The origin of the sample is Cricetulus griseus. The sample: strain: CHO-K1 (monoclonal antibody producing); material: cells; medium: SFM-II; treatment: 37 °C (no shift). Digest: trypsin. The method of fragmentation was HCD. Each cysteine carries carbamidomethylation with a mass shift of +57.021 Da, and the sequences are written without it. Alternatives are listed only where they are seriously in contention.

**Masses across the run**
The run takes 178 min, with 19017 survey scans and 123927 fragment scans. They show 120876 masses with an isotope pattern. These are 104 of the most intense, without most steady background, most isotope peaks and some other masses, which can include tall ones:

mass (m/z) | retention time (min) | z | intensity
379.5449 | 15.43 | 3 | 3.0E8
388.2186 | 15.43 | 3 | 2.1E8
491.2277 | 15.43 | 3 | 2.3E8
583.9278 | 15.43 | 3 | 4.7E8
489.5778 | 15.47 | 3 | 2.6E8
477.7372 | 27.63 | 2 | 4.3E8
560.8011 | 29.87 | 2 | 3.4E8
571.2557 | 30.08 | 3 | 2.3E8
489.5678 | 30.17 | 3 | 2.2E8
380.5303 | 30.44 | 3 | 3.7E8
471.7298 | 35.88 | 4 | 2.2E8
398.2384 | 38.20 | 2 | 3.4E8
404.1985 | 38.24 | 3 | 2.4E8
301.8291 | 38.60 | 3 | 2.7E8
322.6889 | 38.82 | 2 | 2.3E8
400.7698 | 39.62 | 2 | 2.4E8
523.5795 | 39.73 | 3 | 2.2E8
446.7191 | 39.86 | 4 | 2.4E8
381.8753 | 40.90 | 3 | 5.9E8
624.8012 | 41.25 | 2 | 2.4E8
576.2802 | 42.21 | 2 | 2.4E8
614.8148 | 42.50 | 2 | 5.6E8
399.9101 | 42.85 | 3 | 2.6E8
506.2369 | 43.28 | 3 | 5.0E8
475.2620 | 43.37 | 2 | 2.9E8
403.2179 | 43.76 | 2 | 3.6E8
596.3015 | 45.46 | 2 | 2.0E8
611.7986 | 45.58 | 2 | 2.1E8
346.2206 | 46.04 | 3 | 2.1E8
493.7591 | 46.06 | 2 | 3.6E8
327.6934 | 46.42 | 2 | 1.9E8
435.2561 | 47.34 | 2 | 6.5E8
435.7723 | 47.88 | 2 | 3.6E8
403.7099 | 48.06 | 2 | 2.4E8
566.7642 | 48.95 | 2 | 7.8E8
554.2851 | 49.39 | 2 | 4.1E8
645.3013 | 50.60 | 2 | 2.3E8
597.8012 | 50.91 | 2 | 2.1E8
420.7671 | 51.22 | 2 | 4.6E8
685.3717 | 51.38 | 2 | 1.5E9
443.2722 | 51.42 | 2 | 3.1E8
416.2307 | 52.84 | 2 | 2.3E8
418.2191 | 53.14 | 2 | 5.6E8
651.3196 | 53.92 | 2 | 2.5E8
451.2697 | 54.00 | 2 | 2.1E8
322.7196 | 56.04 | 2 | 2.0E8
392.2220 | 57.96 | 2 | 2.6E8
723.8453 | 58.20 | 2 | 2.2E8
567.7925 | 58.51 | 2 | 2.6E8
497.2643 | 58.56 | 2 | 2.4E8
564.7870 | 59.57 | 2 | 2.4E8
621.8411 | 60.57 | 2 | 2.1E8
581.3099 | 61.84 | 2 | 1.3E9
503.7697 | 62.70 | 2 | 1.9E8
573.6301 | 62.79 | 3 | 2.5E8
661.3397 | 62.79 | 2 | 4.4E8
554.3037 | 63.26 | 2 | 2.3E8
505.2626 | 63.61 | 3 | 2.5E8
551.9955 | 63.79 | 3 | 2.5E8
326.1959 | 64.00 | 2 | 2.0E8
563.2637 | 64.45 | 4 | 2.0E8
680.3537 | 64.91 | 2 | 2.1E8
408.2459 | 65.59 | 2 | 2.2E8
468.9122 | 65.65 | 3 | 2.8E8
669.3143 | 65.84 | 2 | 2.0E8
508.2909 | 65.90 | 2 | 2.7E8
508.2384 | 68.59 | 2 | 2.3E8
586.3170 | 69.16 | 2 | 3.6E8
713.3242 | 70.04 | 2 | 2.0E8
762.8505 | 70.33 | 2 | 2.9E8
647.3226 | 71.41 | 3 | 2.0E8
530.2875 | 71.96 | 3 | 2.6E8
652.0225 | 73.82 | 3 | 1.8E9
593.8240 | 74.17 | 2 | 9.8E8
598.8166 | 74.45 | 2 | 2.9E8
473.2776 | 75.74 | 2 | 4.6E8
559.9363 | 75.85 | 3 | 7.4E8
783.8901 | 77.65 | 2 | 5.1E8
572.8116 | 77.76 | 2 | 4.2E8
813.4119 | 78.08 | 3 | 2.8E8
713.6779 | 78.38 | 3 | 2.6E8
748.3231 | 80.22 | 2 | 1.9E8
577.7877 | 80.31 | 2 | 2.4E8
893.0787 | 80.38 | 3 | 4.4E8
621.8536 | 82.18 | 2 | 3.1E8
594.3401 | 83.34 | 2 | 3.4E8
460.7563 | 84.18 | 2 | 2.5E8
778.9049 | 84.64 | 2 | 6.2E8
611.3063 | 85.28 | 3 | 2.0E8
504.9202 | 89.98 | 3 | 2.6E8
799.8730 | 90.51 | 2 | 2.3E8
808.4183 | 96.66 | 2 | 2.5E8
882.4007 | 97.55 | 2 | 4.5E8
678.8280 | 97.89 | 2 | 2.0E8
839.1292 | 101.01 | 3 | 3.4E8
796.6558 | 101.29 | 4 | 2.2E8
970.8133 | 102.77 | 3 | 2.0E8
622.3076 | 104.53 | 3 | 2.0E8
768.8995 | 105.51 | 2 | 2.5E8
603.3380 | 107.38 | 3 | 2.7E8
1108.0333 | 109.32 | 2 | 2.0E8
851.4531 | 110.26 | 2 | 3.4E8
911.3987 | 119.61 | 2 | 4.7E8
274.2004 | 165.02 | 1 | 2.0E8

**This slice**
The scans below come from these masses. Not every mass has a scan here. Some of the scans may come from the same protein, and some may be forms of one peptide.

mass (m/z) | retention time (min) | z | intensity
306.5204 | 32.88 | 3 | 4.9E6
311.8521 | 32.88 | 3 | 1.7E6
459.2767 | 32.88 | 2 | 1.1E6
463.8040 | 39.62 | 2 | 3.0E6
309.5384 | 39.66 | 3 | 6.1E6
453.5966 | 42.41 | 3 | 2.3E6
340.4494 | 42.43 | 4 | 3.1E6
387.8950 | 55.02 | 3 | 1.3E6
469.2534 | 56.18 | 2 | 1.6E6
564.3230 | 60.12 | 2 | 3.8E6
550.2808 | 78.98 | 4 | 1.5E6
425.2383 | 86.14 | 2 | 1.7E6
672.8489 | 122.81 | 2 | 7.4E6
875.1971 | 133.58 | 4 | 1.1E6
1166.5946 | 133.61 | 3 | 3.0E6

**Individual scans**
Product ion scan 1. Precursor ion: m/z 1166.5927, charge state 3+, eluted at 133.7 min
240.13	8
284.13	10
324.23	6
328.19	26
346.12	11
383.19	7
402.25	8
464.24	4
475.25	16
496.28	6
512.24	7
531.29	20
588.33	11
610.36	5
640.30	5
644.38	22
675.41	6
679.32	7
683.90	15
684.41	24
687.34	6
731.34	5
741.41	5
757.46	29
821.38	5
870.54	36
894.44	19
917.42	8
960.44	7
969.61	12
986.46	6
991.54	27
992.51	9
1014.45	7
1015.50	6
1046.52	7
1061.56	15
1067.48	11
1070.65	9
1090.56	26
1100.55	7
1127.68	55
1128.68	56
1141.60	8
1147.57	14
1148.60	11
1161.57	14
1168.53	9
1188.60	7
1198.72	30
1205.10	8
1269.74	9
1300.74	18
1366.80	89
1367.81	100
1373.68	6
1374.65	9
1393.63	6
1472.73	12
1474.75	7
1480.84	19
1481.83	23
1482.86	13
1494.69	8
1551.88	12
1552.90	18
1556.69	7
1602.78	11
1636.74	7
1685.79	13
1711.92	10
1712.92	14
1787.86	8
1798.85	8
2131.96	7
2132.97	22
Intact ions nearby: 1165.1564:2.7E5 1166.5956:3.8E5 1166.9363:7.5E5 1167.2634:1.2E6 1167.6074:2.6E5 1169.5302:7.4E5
Matched peaks:
| m/z | ion |
|---|---|
| 1367.81 | y13 13C |
| 1366.80 | y13 |
| 1128.68 | y10 13C |
| 1127.68 | y10 |
| 870.54 | y7 |
| 1198.72 | y11 |
| 757.46 | y6 |
| 328.19 | b3 |
| 1090.56 | b9 |
| 684.41 | y13^2+ 13C |
| 1481.83 | y14 13C |
| 644.38 | y5 |
| 531.29 | y4 |
| 1480.84 | y14 |
| 475.25 | b4 |
| 683.90 | y13^2+ |
| 1147.57 | b10 |
| 1712.92 | y16 13C |
| 969.61 | y8 |
| 1551.88 | y15 |
| 1472.73 | b13 |
| 588.33 | b5 |
| 1711.92 | y16 |
| 284.13 | internal GPE |
| 1269.74 | y12 |
| 1070.65 | y9 |
| 402.25 | y3 |
| 240.13 | internal PAA |
| 2131.96 | b19 |
| 383.19 | internal VGPE |
| 1373.68 | b12 |
| 687.34 | b12^2+ |
| 675.41 | y13-17^2+ |
| 640.30 | internal PEVENA |
First choice: DVLFLKDCVGPEVENACANPAAGTVILLENLR
Est. probability: 0.99

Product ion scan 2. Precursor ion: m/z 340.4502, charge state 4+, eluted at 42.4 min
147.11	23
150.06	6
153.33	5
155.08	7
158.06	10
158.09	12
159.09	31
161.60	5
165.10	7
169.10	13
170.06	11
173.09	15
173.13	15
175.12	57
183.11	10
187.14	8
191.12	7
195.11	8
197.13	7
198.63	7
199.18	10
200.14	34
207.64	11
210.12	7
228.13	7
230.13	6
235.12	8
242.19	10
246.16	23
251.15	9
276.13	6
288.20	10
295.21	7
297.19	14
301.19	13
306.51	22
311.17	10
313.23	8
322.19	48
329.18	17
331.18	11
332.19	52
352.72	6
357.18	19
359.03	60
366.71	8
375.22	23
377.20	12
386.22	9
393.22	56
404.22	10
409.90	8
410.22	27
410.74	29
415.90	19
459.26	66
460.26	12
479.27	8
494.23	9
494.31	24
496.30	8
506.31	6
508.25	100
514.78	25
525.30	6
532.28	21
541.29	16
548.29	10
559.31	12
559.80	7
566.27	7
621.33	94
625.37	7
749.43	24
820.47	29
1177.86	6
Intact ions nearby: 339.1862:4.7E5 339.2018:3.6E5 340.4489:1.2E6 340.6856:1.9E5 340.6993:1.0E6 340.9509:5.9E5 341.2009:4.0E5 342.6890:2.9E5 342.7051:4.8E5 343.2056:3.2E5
Matched peaks:
| m/z | ion |
|---|---|
| 508.25 | y4 |
| 621.33 | y5 |
| 459.26 | y8^2+ |
| 175.12 | y1 |
| 393.22 | y3 |
| 322.19 | y2 |
| 200.14 | internal KA |
| 410.74 | y7^2+ |
| 820.47 | y7 |
| 514.78 | y9-18^2+ |
| 749.43 | y6 |
| 375.22 | y6^2+ |
| 306.51 | y8^3+ |
| 415.90 | y11^3+ |
| 329.18 | internal KAE |
| 297.19 | internal PAK |
| 169.10 | internal PA |
| 559.31 | y10^2+ |
| 158.09 | y1-17 |
| 311.17 | y5^2+ |
| 242.19 | b2 |
| 366.71 | y6-17^2+ |
| 313.23 | b3 |
| 295.21 | b3-18 |
| 525.30 | internal PAKID |
| 161.60 | y2^2+ |
First choice: IKAEPAKIDAFR
Est. probability: 0.99

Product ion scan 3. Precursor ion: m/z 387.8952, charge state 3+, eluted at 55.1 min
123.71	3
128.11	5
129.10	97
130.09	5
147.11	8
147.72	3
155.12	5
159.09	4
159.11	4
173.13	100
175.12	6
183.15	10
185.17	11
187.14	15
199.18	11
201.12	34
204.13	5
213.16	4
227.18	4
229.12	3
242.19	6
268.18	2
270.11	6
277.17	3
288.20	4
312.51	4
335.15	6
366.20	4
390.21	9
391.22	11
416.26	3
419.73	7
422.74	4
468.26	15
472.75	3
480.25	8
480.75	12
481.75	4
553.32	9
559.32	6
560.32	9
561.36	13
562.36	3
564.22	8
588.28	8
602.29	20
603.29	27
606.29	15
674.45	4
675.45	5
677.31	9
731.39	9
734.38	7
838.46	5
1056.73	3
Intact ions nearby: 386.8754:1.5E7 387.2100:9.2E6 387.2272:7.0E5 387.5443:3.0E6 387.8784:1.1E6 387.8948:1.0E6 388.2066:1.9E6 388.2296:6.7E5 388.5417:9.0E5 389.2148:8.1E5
Matched peaks:
| m/z | ion |
|---|---|
| 468.26 | y8^2+ |
| 199.18 | a2 |
| 391.22 | y6^2+ |
| 553.32 | y4 |
| 419.73 | y7^2+ |
| 175.12 | y1 |
| 838.46 | y7 |
| 227.18 | b2 |
| 288.20 | y2 |
| 312.51 | y8^3+ |
| 416.26 | y3 |
| 277.17 | y4^2+ |
First choice: LLPGDIHQIR
Est. probability: 0.90

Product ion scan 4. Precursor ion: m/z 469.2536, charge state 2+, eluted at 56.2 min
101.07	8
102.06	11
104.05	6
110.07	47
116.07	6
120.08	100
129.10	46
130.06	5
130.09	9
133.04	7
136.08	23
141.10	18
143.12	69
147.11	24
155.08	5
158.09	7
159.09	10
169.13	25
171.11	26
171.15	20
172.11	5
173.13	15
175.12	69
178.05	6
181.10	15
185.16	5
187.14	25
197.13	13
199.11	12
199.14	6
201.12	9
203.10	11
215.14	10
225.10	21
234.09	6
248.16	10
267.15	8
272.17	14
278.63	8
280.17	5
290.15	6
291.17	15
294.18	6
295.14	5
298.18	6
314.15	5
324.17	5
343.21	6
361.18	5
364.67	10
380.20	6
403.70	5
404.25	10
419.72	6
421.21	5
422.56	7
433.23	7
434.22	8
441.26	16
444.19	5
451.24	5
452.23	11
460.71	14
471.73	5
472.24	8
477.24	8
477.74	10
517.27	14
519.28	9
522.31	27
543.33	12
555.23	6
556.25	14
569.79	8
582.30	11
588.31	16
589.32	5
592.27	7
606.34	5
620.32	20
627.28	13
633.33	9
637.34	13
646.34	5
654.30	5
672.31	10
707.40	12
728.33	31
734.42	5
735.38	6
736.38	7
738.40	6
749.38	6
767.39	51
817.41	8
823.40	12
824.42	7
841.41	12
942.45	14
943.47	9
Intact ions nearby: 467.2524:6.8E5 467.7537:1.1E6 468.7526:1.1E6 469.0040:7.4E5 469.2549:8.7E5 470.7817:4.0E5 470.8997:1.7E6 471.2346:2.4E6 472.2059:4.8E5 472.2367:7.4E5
Matched peaks:
| m/z | ion |
|---|---|
| 120.08 | immonium F |
| 143.12 | a2 |
| 767.39 | y7 |
| 129.10 | y1-18 |
| 171.11 | b2 |
| 147.11 | y1 |
| 620.32 | y6 |
| 291.17 | y3 |
| 404.25 | y4 |
| 130.09 | y1-17 |
| 519.28 | y5 |
| 749.38 | y7-18 |
First choice: AVFTDLGSK
Est. probability: 0.99

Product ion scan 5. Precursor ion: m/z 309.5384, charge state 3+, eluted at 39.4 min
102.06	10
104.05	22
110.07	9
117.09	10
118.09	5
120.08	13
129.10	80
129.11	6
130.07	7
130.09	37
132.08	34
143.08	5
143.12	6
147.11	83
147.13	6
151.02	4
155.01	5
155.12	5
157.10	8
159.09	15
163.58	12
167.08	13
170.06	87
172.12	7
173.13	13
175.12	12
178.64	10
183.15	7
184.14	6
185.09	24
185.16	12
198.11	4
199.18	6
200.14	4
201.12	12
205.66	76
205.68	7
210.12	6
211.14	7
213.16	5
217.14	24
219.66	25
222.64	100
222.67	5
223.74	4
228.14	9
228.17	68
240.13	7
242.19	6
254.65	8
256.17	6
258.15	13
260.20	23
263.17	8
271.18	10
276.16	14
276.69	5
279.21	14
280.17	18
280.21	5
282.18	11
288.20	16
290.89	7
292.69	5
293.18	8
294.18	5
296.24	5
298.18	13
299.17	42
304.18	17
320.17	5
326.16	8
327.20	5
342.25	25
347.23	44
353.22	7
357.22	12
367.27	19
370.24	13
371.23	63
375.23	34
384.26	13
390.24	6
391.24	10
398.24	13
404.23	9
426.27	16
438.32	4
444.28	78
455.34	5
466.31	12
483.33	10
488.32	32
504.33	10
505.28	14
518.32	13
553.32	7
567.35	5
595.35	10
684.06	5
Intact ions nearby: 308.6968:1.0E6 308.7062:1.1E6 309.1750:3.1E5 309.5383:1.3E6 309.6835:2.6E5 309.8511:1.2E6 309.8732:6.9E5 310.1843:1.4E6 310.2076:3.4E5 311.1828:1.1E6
Matched peaks:
| m/z | ion |
|---|---|
| 222.64 | y4^2+ |
| 147.11 | y1 |
| 129.10 | y1-18 |
| 444.28 | y4 |
| 347.23 | y3 |
| 130.09 | y1-17 |
| 260.20 | y2 |
| 280.17 | internal PSI-18 |
| 426.27 | y4-18 |
| 370.24 | internal KAAV |
| 384.26 | b4 |
| 298.18 | internal PSI |
| 282.18 | b6-17^2+ |
| 483.33 | b5 |
| 271.18 | internal KAA |
| 263.17 | y5-18^2+ |
| 242.19 | b2 |
First choice: IKAAVPSIK
Est. probability: 0.99

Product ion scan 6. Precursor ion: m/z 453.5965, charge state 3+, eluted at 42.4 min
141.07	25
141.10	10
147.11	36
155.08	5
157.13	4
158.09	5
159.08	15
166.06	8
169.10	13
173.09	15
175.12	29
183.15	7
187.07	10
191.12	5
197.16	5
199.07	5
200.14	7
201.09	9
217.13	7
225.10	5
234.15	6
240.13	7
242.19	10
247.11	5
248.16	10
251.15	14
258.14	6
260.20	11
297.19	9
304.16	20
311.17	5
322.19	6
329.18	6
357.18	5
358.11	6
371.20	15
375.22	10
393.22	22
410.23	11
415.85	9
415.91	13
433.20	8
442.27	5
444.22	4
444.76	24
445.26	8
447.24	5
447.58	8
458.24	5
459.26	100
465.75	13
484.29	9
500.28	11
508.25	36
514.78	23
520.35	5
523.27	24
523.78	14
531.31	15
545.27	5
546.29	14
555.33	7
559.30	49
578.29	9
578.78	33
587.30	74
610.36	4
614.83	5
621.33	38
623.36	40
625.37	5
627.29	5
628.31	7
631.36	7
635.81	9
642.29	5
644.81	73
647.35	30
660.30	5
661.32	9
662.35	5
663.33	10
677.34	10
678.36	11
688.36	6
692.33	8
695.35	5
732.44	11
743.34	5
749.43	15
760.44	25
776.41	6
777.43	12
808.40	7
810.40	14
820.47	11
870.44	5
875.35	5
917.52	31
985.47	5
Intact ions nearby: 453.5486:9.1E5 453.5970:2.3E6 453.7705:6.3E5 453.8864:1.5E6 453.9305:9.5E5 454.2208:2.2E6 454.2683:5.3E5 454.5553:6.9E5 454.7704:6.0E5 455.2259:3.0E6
Same neutral mass as scan 2, at another charge and at about the same time. Shared peaks include that scan's y4, y5, y5^2+, y6, y6^2+, y7, y8^2+ and y10^2+.
Matched peaks:
| m/z | ion |
|---|---|
| 459.26 | y8^2+ |
| 559.30 | y10^2+ |
| 623.36 | y11^2+ |
| 621.33 | y5 |
| 508.25 | y4 |
| 917.52 | y8 |
| 175.12 | y1 |
| 514.78 | y9-18^2+ |
| 393.22 | y3 |
| 749.43 | y6 |
| 820.47 | y7 |
| 375.22 | y6^2+ |
| 242.19 | b2 |
| 297.19 | internal PAK |
| 322.19 | y2 |
| 329.18 | internal KAE |
| 614.83 | y11-17^2+ |
| 311.17 | y5^2+ |
| 158.09 | y1-17 |
| 442.27 | b4 |
| 610.36 | b6 |
First choice: IKAEPAKIDAFR
Est. probability: 0.99

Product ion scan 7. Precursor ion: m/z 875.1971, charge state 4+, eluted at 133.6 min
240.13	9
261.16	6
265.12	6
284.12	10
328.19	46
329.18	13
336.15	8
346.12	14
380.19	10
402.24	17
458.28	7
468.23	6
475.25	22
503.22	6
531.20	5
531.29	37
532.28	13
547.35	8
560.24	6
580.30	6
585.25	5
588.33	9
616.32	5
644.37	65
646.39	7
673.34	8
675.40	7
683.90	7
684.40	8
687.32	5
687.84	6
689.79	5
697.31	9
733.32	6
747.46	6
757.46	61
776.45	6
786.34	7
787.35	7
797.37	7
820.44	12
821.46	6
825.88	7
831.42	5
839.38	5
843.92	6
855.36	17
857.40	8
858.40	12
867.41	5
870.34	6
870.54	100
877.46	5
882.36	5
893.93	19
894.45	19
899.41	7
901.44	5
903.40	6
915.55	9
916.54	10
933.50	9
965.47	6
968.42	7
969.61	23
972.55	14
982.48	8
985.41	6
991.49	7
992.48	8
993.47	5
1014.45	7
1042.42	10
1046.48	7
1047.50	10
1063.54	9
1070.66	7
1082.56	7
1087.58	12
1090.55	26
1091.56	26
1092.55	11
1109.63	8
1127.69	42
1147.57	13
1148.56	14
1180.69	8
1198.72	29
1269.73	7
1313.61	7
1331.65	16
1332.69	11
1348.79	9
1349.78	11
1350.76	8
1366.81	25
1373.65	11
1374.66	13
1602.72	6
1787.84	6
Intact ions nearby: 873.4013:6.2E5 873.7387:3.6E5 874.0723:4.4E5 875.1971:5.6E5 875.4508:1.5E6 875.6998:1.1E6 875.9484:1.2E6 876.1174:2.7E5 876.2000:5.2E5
Same neutral mass as scan 1, in a different charge state and at about the same time. Recurring here: scan 1's y7, y8, y9, y10, y11, y12, y13 and y13^2+.
Matched peaks:
| m/z | ion |
|---|---|
| 870.54 | y7 |
| 644.37 | y5 |
| 757.46 | y6 |
| 328.19 | b3 |
| 1127.69 | y10 |
| 531.29 | y4 |
| 1198.72 | y11 |
| 1091.56 | b9 13C |
| 1090.55 | b9 |
| 1366.81 | y13 |
| 969.61 | y8 |
| 475.25 | b4 |
| 893.93 | b16^2+ |
| 402.24 | y3 |
| 346.12 | internal NAC |
| 1147.57 | b10 |
| 1374.66 | b12 13C |
| 858.40 | b15^2+ |
| 1373.65 | b12 |
| 1349.78 | y13-17 |
| 284.12 | internal GPE |
| 240.13 | internal PAA |
| 1348.79 | y13-18 |
| 588.33 | b5 |
| 1180.69 | y11-18 |
| 684.40 | y13^2+ 13C |
| 991.49 | b8 |
| 675.40 | y13-17^2+ |
| 1269.73 | y12 |
| 1070.66 | y9 |
| 683.90 | y13^2+ |
| 776.45 | y15^2+ |
| 261.16 | internal LF |
First choice: DVLFLKDCVGPEVENACANPAAGTVILLENLR
Est. probability: 0.99

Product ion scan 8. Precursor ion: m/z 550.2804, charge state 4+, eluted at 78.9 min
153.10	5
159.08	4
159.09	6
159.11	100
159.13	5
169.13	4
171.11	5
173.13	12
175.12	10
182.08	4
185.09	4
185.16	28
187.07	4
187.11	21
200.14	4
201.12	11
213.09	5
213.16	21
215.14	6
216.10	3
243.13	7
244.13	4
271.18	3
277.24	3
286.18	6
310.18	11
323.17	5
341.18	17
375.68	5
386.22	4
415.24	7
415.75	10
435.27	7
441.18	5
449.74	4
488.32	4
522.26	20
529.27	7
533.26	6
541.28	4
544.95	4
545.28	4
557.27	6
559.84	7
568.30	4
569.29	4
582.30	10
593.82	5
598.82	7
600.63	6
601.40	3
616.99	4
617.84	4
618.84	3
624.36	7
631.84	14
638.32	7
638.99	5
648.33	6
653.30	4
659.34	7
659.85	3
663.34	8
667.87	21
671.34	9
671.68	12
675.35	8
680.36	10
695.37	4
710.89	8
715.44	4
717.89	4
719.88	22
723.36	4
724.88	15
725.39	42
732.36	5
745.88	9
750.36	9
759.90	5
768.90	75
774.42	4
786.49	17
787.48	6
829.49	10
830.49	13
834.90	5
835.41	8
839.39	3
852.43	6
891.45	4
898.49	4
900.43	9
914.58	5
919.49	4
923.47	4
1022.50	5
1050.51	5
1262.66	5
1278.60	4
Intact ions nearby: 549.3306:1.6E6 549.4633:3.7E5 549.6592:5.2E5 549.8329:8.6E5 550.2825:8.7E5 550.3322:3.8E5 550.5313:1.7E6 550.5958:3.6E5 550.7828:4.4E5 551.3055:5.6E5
Matched peaks:
| m/z | ion |
|---|---|
| 159.11 | a2 |
| 187.11 | b2 |
| 522.26 | y4 |
| 341.18 | internal PDK |
| 724.88 | b14^2+ |
| 671.68 | y18^3+ 13C |
| 310.18 | y2 |
| 900.43 | y16^2+ |
| 750.36 | y6 |
| 671.34 | y18^3+ |
| 675.35 | b13^2+ |
| 638.32 | y17^3+ |
| 286.18 | b3 |
| 600.63 | y16^3+ |
| 375.68 | y6^2+ |
| 834.90 | y15^2+ |
| 441.18 | internal PMPD |
| 653.30 | y5 |
| 182.08 | y1 |
First choice: SVVLMSHLGRPDGVPMPDKY
Est. probability: 0.99

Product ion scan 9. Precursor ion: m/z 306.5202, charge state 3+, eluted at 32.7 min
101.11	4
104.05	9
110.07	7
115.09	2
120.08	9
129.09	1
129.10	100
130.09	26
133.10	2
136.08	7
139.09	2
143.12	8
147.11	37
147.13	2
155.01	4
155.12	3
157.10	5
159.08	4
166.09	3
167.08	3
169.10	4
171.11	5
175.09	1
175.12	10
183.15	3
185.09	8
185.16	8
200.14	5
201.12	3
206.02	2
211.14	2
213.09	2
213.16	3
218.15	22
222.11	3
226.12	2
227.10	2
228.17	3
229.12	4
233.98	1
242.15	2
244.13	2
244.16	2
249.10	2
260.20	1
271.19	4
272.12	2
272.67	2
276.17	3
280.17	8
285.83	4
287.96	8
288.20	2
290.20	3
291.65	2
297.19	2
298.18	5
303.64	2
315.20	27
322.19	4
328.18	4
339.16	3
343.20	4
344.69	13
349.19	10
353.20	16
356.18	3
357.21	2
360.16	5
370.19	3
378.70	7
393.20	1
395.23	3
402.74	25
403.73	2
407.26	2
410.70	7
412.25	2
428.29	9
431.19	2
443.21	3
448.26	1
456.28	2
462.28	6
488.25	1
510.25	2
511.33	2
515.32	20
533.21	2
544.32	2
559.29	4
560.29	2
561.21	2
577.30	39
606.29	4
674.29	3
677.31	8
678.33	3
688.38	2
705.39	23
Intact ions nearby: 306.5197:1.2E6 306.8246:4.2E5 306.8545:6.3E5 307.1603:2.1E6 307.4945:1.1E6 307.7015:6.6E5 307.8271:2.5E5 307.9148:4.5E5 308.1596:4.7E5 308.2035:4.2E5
Matched peaks:
| m/z | ion |
|---|---|
| 129.10 | y1-18 |
| 577.30 | y5 |
| 147.11 | y1 |
| 130.09 | y1-17 |
| 402.74 | y7^2+ |
| 705.39 | y6 |
| 218.15 | y2 |
| 353.20 | y6^2+ |
| 344.69 | y6-17^2+ |
| 349.19 | y3 |
| 104.05 | immonium M |
| 428.29 | a4 |
| 185.16 | a2 |
| 462.28 | y4 |
| 360.16 | internal DLM |
| 200.14 | y2-18 |
| 559.29 | y5-18 |
| 343.20 | internal VKD |
| 101.11 | immonium K |
| 201.12 | y2-17 |
| 213.16 | b2 |
| 456.28 | b4 |
| 431.19 | internal DLMA |
| 357.21 | internal KDL |
| 488.25 | internal KDLM |
First choice: IVKDLMAK
Est. probability: 0.99

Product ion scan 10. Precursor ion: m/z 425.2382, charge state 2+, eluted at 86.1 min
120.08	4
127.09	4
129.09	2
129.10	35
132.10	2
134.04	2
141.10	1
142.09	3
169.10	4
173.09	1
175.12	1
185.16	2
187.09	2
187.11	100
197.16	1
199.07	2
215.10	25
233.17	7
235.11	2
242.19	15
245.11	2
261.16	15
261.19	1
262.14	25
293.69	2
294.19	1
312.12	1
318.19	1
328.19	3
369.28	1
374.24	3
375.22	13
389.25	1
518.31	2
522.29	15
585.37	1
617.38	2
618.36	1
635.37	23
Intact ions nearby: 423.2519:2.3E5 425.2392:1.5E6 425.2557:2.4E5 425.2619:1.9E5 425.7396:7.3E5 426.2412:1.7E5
Matched peaks:
| m/z | ion |
|---|---|
| 187.11 | a2 |
| 262.14 | y2 |
| 215.10 | b2 |
| 635.37 | y5 |
| 242.19 | internal LK |
| 522.29 | y4 |
| 261.16 | internal LF |
| 375.22 | y3 |
| 120.08 | immonium F |
| 328.19 | b3 |
| 374.24 | internal LFL |
| 134.04 | y1 |
| 245.11 | y2-17 |
| 389.25 | internal FLK |
| 318.19 | y5^2+ |
First choice: DVLFLKD
Est. probability: 0.95

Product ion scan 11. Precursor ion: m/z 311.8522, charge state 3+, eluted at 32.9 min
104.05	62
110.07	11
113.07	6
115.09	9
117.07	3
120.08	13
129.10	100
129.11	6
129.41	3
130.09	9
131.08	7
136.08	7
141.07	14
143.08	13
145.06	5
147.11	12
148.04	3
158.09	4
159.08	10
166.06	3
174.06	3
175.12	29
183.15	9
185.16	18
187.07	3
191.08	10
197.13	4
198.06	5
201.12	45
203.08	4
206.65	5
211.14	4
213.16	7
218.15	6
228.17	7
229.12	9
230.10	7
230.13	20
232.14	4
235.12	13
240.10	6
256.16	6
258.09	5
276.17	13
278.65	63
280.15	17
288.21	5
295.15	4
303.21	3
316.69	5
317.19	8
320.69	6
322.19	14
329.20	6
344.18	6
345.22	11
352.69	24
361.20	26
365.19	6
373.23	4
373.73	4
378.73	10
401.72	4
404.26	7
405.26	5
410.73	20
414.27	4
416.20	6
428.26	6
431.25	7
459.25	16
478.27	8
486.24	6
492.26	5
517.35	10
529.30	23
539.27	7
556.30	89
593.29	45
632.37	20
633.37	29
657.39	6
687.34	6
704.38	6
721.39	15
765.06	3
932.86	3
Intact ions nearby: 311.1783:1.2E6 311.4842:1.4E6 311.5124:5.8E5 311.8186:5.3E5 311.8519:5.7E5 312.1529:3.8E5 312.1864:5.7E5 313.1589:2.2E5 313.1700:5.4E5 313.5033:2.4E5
Compared with scan 9, the neutral mass is about 16.00 Da heavier. The peaks in common include that scan's b2, y1 and y2. Shifted by that mass, divided by the ion's charge: scan 9's y3 to 365.19, y4 to 478.27, y5 to 593.29, y6 to 721.39, y6^2+ to 361.20.
Matched peaks:
| m/z | ion |
|---|---|
| 129.10 | y1-18 |
| 104.05 | immonium M |
| 593.29 | y5 |
| 201.12 | y2-17 |
| 361.20 | y6^2+ |
| 352.69 | y6-17^2+ |
| 529.30 | y5-64 |
| 410.73 | y7^2+ |
| 185.16 | a2 |
| 721.39 | y6 |
| 147.11 | y1 |
| 378.73 | y7-64^2+ |
| 130.09 | y1-17 |
| 478.27 | y4 |
| 213.16 | b2 |
| 218.15 | y2 |
| 704.38 | y6-17 |
| 657.39 | y6-64 |
| 329.20 | y6-64^2+ |
| 365.19 | y3 |
| 414.27 | y4-64 |
| 401.72 | y7-18^2+ |
First choice: IVKDLM(ox)AK
Est. probability: 0.99

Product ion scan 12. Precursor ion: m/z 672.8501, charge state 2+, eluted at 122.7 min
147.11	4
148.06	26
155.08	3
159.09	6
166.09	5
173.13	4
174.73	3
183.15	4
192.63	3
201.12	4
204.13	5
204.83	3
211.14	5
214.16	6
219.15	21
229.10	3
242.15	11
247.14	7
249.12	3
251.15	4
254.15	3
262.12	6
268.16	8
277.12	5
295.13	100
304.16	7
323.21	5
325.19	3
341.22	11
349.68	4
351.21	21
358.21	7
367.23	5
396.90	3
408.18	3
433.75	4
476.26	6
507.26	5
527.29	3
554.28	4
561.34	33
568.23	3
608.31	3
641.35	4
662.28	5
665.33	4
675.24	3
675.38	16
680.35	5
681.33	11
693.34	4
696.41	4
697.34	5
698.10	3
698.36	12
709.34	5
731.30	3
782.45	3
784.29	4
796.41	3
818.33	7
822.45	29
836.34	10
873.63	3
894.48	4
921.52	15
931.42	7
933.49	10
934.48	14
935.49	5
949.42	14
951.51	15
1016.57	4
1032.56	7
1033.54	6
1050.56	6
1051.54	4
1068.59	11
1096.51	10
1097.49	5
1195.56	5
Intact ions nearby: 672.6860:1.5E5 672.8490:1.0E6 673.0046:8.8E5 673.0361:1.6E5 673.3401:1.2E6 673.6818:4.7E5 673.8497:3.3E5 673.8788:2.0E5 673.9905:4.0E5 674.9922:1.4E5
Matched peaks:
| m/z | ion |
|---|---|
| 295.13 | y2 |
| 148.06 | y1 |
| 951.51 | b9 |
| 934.48 | b9-17 |
| 698.36 | b6 |
| 681.33 | b6-17 |
| 341.22 | b3 |
| 242.15 | b2 |
| 933.49 | b9-18 |
| 304.16 | internal GVF |
| 1032.56 | b10-18 |
| 1033.54 | b10-17 |
| 1050.56 | b10 |
| 159.09 | immonium W |
| 214.16 | a2 |
| 323.21 | b3-18 |
| 277.12 | y2-18 |
| 680.35 | b6-18 |
| 641.35 | b5 |
| 894.48 | b8 |
| 254.15 | internal GPV |
| 527.29 | b4 |
First choice: QIVWNGPVGVFE
Est. probability: 0.99

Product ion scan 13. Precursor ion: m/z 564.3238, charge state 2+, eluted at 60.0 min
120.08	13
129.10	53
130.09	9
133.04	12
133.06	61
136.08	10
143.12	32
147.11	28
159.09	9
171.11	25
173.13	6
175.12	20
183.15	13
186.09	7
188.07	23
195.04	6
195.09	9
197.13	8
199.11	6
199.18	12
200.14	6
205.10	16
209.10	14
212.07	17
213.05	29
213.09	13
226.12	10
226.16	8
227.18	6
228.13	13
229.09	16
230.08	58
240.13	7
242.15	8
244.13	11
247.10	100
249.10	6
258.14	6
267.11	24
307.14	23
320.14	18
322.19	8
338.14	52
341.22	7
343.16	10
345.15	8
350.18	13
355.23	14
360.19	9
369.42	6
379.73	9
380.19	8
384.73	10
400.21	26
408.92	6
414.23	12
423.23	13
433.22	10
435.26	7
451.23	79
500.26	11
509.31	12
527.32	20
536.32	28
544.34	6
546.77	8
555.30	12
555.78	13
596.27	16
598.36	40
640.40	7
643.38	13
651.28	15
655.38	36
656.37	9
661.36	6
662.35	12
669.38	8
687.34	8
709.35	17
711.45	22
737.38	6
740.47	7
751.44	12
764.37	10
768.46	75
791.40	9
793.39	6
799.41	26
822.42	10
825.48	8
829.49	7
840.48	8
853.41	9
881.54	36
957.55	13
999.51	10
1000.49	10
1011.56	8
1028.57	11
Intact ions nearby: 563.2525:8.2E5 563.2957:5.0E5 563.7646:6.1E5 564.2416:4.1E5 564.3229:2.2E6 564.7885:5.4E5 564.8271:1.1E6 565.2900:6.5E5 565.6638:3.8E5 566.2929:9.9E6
Matched peaks:
| m/z | ion |
|---|---|
| 247.10 | y2 |
| 768.46 | b7 |
| 133.06 | y1 |
| 230.08 | y2-17 |
| 881.54 | b8 |
| 655.38 | b6 |
| 143.12 | a2 |
| 171.11 | b2 |
| 527.32 | b5 |
| 229.09 | y2-18 |
| 355.23 | internal IQL |
| 751.44 | b7-17 |
| 509.31 | b5-18 |
| 414.23 | b4 |
| 1028.57 | y9 |
| 343.16 | y3-17 |
| 384.73 | b7^2+ |
| 360.19 | y3 |
| 825.48 | y7-17 |
| 341.22 | internal LIN |
| 740.47 | a7 |
| 258.14 | a3 |
First choice: VADKIQLINN
Est. probability: 0.99

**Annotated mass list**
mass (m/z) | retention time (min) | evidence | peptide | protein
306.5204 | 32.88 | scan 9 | IVKDLMAK | PGK1
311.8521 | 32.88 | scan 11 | IVKDLM(ox)AK | PGK1
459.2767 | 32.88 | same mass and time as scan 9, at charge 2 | IVKDLMAK | PGK1
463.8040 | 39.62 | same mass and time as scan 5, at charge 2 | IKAAVPSIK | PGK1
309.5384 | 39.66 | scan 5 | IKAAVPSIK | PGK1
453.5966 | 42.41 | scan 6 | IKAEPAKIDAFR | PGK1
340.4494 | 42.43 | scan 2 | IKAEPAKIDAFR | PGK1
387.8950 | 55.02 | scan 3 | LLPGDIHQIR | Dedicator of cytokinesis protein 1 isoform X3 (A0A9J7FS16)
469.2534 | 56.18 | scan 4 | AVFTDLGSK | Dedicator of cytokinesis protein 1 isoform X3 (A0A9J7FS16)
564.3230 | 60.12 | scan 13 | VADKIQLINN | PGK1
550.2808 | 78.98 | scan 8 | SVVLMSHLGRPDGVPMPDKY | PGK1
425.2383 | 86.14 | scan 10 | DVLFLKD | PGK1
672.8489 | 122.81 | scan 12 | QIVWNGPVGVFE | PGK1
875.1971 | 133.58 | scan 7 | DVLFLKDCVGPEVENACANPAAGTVILLENLR | PGK1
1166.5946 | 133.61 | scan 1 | DVLFLKDCVGPEVENACANPAAGTVILLENLR | PGK1

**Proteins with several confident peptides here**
- Scans 1, 2, 5, 6, 7, 8, 9, 10, 11, 12 and 13: 8 peptides of Phosphoglycerate kinase 1 (PGK1, P50310). These scans cover residues 40-48, 57-76, 92-123, 140-151, 217-226, 265-272 and 333-344 of its 417 residues.
- Scans 3 and 4: 2 peptides of Dedicator of cytokinesis protein 1 isoform X3 (LOC100773370, A0A9J7FS16). These scans cover residues 280-288 and 387-396 of its 1865 residues.